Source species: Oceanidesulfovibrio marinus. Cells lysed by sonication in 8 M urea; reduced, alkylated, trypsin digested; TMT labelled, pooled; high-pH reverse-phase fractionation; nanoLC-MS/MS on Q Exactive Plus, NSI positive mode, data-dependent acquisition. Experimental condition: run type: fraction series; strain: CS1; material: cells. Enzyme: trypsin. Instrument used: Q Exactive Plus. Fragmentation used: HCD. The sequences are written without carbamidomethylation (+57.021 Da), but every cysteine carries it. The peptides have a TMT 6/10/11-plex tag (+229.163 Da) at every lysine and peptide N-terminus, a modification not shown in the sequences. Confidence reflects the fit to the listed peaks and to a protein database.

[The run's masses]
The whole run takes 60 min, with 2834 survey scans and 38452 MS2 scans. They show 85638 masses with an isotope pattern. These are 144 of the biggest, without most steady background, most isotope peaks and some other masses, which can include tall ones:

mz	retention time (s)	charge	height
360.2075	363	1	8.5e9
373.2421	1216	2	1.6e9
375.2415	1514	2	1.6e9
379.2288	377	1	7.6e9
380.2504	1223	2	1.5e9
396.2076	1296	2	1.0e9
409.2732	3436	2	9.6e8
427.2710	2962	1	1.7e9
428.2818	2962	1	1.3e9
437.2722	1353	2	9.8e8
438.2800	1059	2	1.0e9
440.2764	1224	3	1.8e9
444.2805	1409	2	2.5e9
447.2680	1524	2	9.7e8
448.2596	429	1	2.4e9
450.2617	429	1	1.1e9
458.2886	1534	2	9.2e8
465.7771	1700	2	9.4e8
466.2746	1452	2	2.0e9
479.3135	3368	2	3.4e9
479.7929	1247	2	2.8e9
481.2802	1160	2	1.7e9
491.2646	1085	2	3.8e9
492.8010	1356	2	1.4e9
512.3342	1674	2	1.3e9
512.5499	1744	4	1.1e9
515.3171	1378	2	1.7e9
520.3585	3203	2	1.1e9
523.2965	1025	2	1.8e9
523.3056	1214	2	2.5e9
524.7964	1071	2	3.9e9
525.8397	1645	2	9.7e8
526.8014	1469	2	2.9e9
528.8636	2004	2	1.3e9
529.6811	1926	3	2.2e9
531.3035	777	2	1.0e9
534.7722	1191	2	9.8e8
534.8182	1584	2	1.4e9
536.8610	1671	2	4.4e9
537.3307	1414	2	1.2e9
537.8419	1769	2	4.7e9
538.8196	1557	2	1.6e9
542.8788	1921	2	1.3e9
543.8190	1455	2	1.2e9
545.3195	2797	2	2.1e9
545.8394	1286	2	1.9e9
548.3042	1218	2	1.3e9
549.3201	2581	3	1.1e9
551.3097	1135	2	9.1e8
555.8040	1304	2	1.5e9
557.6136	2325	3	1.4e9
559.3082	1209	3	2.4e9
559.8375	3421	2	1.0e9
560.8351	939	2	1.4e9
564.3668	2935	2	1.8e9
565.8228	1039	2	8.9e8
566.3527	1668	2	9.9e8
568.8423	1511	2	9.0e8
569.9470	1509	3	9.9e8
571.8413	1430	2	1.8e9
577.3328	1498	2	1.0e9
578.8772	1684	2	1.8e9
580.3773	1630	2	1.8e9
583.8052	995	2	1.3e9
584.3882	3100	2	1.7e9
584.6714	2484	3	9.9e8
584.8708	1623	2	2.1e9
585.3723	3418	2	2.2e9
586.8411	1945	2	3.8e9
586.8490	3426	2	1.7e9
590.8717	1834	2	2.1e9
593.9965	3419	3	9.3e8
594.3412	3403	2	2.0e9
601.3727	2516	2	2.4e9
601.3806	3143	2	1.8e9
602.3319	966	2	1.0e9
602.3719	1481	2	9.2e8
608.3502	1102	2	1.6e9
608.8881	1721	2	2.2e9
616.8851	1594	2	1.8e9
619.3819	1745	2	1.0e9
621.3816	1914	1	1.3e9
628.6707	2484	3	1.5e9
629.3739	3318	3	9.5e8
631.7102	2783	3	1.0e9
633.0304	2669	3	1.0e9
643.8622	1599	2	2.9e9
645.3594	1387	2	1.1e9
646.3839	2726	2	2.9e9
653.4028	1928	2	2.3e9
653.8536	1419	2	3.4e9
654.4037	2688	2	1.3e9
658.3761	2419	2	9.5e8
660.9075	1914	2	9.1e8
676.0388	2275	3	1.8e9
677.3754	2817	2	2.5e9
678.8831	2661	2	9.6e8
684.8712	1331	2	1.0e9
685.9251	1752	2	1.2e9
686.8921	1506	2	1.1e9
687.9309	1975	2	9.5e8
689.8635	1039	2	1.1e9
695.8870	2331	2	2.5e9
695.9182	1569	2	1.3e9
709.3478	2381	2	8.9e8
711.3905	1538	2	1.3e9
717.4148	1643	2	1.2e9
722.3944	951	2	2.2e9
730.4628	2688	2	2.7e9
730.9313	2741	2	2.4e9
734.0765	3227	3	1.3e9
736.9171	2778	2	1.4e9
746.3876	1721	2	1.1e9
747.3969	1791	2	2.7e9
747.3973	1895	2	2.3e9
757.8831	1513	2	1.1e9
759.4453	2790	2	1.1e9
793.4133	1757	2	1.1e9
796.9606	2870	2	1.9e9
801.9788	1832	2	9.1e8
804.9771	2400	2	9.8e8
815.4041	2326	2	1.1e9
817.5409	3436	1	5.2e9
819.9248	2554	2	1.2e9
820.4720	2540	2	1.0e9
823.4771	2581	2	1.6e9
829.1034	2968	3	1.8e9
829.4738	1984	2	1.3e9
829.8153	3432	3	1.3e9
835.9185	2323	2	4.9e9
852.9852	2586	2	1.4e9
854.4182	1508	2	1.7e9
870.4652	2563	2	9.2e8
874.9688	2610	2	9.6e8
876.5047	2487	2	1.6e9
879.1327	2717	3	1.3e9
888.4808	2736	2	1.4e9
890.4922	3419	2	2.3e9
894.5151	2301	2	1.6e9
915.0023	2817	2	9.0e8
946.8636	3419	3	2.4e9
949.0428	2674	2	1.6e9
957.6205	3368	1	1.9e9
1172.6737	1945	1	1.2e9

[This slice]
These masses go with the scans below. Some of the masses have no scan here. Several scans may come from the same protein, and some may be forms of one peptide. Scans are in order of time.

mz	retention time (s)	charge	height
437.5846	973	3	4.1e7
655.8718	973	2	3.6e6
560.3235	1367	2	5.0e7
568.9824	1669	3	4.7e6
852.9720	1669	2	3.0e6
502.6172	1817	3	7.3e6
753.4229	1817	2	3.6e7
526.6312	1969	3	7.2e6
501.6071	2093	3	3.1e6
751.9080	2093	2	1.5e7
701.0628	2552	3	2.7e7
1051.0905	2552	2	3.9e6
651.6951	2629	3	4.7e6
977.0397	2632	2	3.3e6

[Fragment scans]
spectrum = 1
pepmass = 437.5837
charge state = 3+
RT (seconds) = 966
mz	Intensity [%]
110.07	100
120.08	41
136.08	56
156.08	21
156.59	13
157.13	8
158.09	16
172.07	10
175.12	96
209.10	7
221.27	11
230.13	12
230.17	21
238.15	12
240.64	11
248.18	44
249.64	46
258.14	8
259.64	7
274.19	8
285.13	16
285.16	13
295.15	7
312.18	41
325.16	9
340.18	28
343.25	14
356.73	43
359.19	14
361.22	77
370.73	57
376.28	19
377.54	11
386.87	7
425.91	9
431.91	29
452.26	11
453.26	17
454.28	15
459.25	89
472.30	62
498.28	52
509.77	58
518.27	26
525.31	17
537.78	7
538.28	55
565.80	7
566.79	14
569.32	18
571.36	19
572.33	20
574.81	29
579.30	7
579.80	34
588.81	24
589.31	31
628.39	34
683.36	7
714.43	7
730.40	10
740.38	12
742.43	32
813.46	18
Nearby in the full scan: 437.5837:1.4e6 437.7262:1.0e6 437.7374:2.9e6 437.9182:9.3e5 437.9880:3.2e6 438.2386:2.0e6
Top hit: LEVGNAHSVR
Match probability: 0.99
From: DUF4115 domain-containing protein (E8L03_02050, A0ABX6NB19)
Fragment assignments: imm H 110.07, y1-NH3 158.09, y1 175.12, whole tag 230.17, y4-H2O++ 240.64, y4++ 249.64, y2 274.19, y5++ 285.16, b1 343.25, y3 361.22, prec-NH3+++ 431.91, b2 472.30, y4 498.28, y5 569.32, b3 571.36, b4 628.39, y6 683.36, a5 714.43, y7 740.38, b5 742.43, b6 813.46

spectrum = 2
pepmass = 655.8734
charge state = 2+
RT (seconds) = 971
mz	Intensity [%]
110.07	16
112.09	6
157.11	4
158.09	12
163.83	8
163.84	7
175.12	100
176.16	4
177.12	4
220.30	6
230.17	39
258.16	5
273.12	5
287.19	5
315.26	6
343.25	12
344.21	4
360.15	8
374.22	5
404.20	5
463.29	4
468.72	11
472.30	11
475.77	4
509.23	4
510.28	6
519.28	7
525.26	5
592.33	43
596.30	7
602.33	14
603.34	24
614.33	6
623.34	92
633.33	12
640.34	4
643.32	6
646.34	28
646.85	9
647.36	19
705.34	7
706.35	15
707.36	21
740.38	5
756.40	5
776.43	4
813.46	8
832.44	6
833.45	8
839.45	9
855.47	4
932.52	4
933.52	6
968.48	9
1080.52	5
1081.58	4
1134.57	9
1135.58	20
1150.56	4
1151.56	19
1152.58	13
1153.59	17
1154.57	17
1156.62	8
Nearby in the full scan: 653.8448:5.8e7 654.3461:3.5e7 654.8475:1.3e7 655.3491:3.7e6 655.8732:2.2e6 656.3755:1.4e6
The same neutral mass as scan 1, in a different charge state and at about the same time. The peaks in common include that scan's b1, b2, b6, y1 and y7.
Top hit: LEVGNAHSVR
Match probability: 0.99
From: DUF4115 domain-containing protein (E8L03_02050, A0ABX6NB19)
Fragment assignments: imm H 110.07, imm R-NH3 112.09, y1-H2O 157.11, y1-NH3 158.09, y1 175.12, whole tag 230.17, a1 315.26, b1 343.25, b2 472.30, b7++ 475.77, b8-H2O++ 510.28, b8++ 519.28, prec-NH3++ 647.36, y7 740.38, b6 813.46, y8 839.45, b7-H2O 932.52, y9 968.48

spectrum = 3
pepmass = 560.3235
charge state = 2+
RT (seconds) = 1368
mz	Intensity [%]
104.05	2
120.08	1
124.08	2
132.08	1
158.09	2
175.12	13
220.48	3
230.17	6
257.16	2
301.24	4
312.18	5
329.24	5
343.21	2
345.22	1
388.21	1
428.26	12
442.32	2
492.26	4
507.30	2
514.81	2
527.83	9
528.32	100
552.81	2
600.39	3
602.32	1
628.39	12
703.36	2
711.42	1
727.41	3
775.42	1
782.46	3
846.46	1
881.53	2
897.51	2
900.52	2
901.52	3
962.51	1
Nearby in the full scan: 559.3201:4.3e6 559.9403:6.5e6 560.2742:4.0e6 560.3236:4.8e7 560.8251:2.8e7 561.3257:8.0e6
Top hit: VLADM(+15.99)AVR
Match probability: 0.99
From: Large ribosomal subunit protein bL20 (rplT, A0A6P1ZNS1)
Fragment assignments: imm M 104.05, y1-NH3 158.09, y1 175.12, whole tag 230.17, y2-NH3 257.16, a1 301.24, b1 329.24, y3 345.22, y4-CH4SO 428.26, b2 442.32, y4 492.26, prec-CH4SO++ 528.32, a4 600.39, b4 628.39, b5-CH4SO 711.42, y7-CH4SO 727.41, b5 775.42, b6-CH4SO 782.46, b6 846.46, b7-CH4SO 881.53

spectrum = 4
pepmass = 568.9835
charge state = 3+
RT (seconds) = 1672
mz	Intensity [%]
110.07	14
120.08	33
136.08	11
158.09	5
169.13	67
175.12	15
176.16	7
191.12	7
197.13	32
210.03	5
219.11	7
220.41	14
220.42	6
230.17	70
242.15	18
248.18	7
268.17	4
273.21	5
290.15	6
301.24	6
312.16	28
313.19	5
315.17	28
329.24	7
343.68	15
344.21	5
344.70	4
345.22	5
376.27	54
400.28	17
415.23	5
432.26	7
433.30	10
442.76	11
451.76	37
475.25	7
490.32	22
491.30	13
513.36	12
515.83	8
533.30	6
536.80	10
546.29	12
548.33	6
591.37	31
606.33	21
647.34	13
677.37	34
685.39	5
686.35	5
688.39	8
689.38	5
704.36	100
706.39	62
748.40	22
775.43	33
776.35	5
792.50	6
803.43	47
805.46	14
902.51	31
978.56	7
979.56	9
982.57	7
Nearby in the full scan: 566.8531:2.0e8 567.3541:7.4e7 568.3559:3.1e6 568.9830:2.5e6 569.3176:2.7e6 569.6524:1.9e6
Top hit: MGGATGVPVDTNK
Match probability: 0.99
From: SEL1-like repeat protein (E8L03_04205, A0ABX6NC54)
Fragment assignments: internal VP-CO 169.13, internal VP 197.13, whole tag 230.17, internal PVD 312.16, y4-H2O++ 344.70, y1 376.27, y6-H2O++ 442.76, y6++ 451.76, b3 475.25, y2 490.32, b4 546.29, y3 591.37, b5 647.34, b6-H2O 686.35, y4-H2O 688.39, b6 704.36, y4 706.39, a7 775.43, b7 803.43, y5 805.46, y6 902.51

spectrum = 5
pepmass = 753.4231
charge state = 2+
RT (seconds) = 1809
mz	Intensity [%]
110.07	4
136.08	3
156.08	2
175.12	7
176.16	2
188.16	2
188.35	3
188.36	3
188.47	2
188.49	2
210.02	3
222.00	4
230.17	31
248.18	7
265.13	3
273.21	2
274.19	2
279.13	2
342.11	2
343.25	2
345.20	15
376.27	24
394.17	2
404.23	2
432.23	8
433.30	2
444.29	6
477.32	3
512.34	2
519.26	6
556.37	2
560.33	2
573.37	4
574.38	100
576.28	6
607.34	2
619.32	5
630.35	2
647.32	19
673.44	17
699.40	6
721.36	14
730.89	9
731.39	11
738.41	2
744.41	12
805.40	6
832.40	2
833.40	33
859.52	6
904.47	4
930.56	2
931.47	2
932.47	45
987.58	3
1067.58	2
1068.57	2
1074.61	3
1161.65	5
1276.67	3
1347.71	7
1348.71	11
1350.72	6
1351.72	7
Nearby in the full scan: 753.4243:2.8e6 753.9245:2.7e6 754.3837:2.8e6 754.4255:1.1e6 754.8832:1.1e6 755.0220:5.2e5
Top hit: DSSGAWVPTK
Match probability: 0.99
From: DUF4115 domain-containing protein (E8L03_02050, A0ABX6NB19)
Fragment assignments: whole tag 230.17, b1 345.20, y1 376.27, a2 404.23, b2 432.23, y2 477.32, b3 519.26, y3-H2O 556.37, y3 574.38, b4 576.28, a5 619.32, b5 647.32, y4 673.44, prec-H2O++ 744.41, a6 805.40, b6 833.40, y5 859.52, a7 904.47, y6 930.56, b7 932.47, y7 987.58, y8 1074.61, y9 1161.65

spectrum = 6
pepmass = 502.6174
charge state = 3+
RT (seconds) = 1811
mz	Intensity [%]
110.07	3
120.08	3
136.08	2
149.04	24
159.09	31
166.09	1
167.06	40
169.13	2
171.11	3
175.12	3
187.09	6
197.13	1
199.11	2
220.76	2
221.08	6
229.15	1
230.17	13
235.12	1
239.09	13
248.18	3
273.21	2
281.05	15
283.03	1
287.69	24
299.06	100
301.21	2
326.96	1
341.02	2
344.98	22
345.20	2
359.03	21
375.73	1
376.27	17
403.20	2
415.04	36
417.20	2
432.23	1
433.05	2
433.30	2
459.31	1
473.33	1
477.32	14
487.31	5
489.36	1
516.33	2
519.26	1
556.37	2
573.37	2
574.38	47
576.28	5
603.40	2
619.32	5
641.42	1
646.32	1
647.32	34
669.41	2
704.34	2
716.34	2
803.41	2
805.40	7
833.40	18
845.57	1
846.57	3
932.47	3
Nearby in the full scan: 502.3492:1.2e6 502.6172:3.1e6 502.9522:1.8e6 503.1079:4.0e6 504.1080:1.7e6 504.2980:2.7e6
Same neutral mass as scan 5, at another charge and at about the same time. The peaks in common include that scan's b3, b4, b5, b6, b7, y1, y2 and y3.
Top hit: DSSGAWVPTK
Match probability: 0.99
From: DUF4115 domain-containing protein (E8L03_02050, A0ABX6NB19)
Fragment assignments: imm W 159.09, whole tag 230.17, y3++ 287.69, b1 345.20, y1 376.27, b2 432.23, y2-H2O 459.31, y2 477.32, b3 519.26, y3-H2O 556.37, y3 574.38, b4 576.28, a5 619.32, b5 647.32, a6 805.40, b6 833.40, b7 932.47

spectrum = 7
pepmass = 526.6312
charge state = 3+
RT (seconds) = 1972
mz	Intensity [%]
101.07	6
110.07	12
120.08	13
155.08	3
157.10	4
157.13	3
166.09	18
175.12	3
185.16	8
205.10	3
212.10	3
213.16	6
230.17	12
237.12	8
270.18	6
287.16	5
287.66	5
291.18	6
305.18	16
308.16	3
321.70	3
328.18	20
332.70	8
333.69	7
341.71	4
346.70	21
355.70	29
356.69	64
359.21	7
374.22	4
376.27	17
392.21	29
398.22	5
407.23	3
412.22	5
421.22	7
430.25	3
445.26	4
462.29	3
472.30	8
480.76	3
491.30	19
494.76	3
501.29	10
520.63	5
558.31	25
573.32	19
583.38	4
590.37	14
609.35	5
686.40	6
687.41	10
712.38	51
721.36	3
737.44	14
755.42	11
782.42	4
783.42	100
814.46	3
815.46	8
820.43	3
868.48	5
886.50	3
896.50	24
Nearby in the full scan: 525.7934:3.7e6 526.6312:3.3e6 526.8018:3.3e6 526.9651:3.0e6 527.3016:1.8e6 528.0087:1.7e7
Top hit: EIHTMFVDK
Match probability: 0.99
From: Bacteriohemerythrin (E8L03_16190, A0ABX6NL59)
Fragment assignments: imm H 110.07, imm F 120.08, whole tag 230.17, b3++ 305.18, b4-H2O++ 346.70, b4++ 355.70, b1 359.21, y1 376.27, y8+++ 407.23, b5-H2O++ 412.22, b5++ 421.22, b2 472.30, y2 491.30, b6++ 494.76, prec-H2O+++ 520.63, y3 590.37, b3 609.35, y4 737.44, y5 868.48

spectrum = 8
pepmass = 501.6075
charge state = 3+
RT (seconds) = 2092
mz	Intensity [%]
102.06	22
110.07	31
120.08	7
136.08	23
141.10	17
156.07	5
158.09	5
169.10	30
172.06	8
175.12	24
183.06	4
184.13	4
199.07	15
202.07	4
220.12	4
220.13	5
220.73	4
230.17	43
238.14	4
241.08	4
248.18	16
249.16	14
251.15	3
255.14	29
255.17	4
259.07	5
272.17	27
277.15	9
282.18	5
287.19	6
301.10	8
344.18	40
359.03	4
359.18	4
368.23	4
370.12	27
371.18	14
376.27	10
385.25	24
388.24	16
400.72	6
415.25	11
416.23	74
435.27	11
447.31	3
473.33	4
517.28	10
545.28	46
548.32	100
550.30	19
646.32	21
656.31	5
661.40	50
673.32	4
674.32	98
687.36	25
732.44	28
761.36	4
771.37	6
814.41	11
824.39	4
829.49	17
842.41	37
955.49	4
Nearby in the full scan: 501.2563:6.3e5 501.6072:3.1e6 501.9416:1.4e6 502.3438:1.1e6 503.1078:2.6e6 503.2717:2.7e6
Top hit: GEEEPAIYLPR
Match probability: 0.99
From: ATP-dependent RecD-like DNA helicase (DQK91_14530, A0A6P1ZDU4)
Fragment assignments: imm E 102.06, imm Y 136.08, internal PA-CO 141.10, y1-NH3 158.09, internal PA 169.10, y1 175.12, whole tag 230.17, internal IY-CO 249.16, y2-NH3 255.14, y2 272.17, internal IY 277.15, internal PAI 282.18, b1 287.19, y3-NH3 368.23, y3 385.25, a2 388.24, y7++ 415.25, b2 416.23, a3 517.28, b3 545.28, y4 548.32, a4 646.32, b4-H2O 656.31, y5 661.40, b4 674.32, y6 732.44, b5 771.37, a6 814.41, b6-H2O 824.39, y7 829.49, b6 842.41, b7 955.49

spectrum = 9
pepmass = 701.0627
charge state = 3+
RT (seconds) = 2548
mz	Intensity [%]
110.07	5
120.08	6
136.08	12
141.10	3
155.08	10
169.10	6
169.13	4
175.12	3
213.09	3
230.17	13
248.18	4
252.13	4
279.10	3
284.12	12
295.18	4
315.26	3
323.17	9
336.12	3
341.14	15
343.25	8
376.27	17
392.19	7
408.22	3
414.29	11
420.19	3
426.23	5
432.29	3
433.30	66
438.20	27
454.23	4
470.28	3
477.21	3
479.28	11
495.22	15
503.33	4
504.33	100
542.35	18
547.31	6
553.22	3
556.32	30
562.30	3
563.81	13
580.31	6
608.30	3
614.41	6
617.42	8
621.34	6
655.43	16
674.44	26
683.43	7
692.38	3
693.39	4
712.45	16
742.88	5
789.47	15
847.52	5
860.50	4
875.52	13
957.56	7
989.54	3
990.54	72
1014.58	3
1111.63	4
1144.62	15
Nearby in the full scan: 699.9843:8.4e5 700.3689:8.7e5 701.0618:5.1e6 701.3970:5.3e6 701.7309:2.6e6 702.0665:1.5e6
Top hit: LAQLGYDPGPADGIAGK
Match probability: 0.99
From: SEL1-like repeat protein (E8L03_04205, A0ABX6NC54)
Fragment assignments: imm Y 136.08, internal PA-CO 141.10, internal PG 155.08, internal PA 169.10, internal DP 213.09, whole tag 230.17, internal PGP 252.13, internal YD 279.10, internal PAD 284.12, a1 315.26, internal PGPA 323.17, internal GYD 336.12, internal GPAD 341.14, b1 343.25, y1 376.27, b2 414.29, y2 433.30, internal PGPAD 438.20, internal PADGI 454.23, y8-H2O++ 470.28, y8++ 479.28, internal PGPADG 495.22, y3 504.33, b3 542.35, y10-H2O++ 547.31, y10++ 556.32, y4 617.42, b4 655.43, y5 674.44, b5 712.45, y6 789.47, a6 847.52, y7 860.50, b6 875.52, y8 957.56, b7 990.54, y9 1014.58, y10 1111.63, b9 1144.62

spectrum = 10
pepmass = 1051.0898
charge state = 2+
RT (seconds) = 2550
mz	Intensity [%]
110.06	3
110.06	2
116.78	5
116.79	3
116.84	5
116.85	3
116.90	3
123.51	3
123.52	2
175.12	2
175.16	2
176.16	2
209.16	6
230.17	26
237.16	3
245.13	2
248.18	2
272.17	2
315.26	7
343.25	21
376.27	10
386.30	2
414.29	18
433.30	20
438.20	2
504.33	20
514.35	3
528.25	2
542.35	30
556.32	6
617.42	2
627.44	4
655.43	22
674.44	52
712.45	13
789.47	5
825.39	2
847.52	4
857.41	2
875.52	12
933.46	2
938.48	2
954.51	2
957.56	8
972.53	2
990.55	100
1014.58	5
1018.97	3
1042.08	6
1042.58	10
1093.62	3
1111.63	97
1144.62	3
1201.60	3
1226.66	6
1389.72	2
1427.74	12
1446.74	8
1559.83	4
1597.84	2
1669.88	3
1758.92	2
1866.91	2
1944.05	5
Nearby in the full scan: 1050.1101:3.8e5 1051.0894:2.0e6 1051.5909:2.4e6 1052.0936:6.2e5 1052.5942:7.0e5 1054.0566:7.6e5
Same neutral mass as scan 9, at another charge and at about the same time. The peaks in common include scan 9's y3, y4, y5, y6, y8, y9, y10 and y10++.
Top hit: LAQLGYDPGPADGIAGK
Match probability: 0.99
From: SEL1-like repeat protein (E8L03_04205, A0ABX6NC54)
Fragment assignments: whole tag 230.17, a1 315.26, b1 343.25, y1 376.27, a2 386.30, b2 414.29, y2 433.30, internal PGPAD 438.20, y3 504.33, a3 514.35, b3 542.35, y10++ 556.32, y4 617.42, a4 627.44, b4 655.43, y5 674.44, b5 712.45, y6 789.47, a6 847.52, b6 875.52, y8 957.56, b7-H2O 972.53, b7 990.55, y9 1014.58, prec-H2O++ 1042.08, prec-NH3++ 1042.58, y10-H2O 1093.62, y10 1111.63, b9 1144.62, y11 1226.66, y12 1389.72, b12 1427.74, y13 1446.74, y14 1559.83, b14 1597.84, y15-H2O 1669.88, y16 1758.92

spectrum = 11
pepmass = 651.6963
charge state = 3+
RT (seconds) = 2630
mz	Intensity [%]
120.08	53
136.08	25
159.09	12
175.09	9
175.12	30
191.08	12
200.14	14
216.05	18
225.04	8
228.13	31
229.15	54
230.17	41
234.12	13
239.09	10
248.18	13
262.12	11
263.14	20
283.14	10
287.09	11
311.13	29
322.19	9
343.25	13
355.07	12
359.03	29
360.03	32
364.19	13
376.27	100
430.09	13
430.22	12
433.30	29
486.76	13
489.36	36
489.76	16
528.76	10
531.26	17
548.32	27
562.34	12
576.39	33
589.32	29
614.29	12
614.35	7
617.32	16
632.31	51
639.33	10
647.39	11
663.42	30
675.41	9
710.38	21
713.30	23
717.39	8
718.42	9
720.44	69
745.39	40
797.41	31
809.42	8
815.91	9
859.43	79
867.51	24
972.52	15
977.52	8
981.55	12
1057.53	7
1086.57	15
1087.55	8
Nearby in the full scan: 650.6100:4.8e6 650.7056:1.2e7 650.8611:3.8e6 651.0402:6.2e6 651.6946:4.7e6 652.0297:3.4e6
Top hit: DGETININFGSSLK
Match probability: 0.99
From: DUF4115 domain-containing protein (E8L03_02050, A0ABX6NB19)
Fragment assignments: imm F 120.08, internal IN-CO 200.14, internal IN 228.13, whole tag 230.17, internal NF-CO 234.12, internal NF 262.12, y1 376.27, y2 489.36, b3 531.26, y3 576.39, b4-H2O 614.29, b4 632.31, y4 663.42, a5 717.39, y5 720.44, b5 745.39, b6 859.43, y6 867.51, b7 972.52, y7 981.55, b8 1086.57

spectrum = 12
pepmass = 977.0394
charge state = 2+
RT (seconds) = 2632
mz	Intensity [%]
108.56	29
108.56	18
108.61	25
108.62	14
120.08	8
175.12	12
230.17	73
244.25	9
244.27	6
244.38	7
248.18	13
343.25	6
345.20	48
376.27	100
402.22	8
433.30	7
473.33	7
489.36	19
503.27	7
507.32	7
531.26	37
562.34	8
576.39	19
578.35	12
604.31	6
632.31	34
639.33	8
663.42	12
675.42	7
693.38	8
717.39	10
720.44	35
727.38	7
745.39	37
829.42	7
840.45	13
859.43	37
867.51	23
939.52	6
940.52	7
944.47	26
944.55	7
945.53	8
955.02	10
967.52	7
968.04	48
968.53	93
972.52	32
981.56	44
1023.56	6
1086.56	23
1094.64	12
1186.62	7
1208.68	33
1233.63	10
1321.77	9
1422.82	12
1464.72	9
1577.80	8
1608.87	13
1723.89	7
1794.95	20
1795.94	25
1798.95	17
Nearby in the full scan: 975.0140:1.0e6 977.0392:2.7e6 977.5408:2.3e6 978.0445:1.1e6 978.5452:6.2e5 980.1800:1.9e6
The same neutral mass as scan 11, in a different charge state and at about the same time. Recurring here: that scan's b8, y1, y2, y3, y4, y5, y6 and y7.
Top hit: DGETININFGSSLK
Match probability: 0.99
From: DUF4115 domain-containing protein (E8L03_02050, A0ABX6NB19)
Fragment assignments: imm F 120.08, whole tag 230.17, b1 345.20, y1 376.27, b2 402.22, y2 489.36, a3 503.27, b3 531.26, y3 576.39, a4 604.31, b4 632.31, y4 663.42, a5 717.39, y5 720.44, b5-H2O 727.38, b5 745.39, b6 859.43, y6 867.51, prec-H2O++ 968.04, prec-NH3++ 968.53, b7 972.52, y7 981.56, b8 1086.56, y8 1094.64, y9 1208.68, b9 1233.63, y10 1321.77, y11 1422.82, b12 1464.72, b13 1577.80, y13 1608.87

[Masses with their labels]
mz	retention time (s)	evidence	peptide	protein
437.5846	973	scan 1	LEVGNAHSVR	DUF4115 domain-containing protein (A0ABX6NB19)
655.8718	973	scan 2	LEVGNAHSVR	DUF4115 domain-containing protein (A0ABX6NB19)
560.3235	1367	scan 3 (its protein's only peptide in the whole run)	VLADM(+15.99)AVR	rplT (rests on one peptide)
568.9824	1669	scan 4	MGGATGVPVDTNK	SEL1-like repeat protein (A0ABX6NC54)
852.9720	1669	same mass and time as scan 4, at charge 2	MGGATGVPVDTNK	SEL1-like repeat protein (A0ABX6NC54)
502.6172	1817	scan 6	DSSGAWVPTK	DUF4115 domain-containing protein (A0ABX6NB19)
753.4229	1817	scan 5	DSSGAWVPTK	DUF4115 domain-containing protein (A0ABX6NB19)
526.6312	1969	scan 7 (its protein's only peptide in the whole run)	EIHTMFVDK	Bacteriohemerythrin (A0ABX6NL59) (rests on one peptide)
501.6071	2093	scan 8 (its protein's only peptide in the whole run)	GEEEPAIYLPR	ATP-dependent RecD-like DNA helicase (A0A6P1ZDU4) (rests on one peptide)
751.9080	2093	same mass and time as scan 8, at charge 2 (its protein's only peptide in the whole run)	GEEEPAIYLPR	ATP-dependent RecD-like DNA helicase (A0A6P1ZDU4) (rests on one peptide)
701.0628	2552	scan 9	LAQLGYDPGPADGIAGK	SEL1-like repeat protein (A0ABX6NC54)
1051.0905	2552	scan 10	LAQLGYDPGPADGIAGK	SEL1-like repeat protein (A0ABX6NC54)
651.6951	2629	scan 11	DGETININFGSSLK	DUF4115 domain-containing protein (A0ABX6NB19)
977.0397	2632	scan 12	DGETININFGSSLK	DUF4115 domain-containing protein (A0ABX6NB19)

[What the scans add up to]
- Scans 1, 2, 5, 6, 11 and 12: 3 peptides of DUF4115 domain-containing protein (E8L03_02050, A0ABX6NB19). These scans cover residues 76-85 and 305-328 of its 349 residues.
- Scans 4, 9 and 10: 2 peptides of SEL1-like repeat protein (E8L03_04205, A0ABX6NC54). These scans cover residues 107-119 and 205-221 of its 257 residues.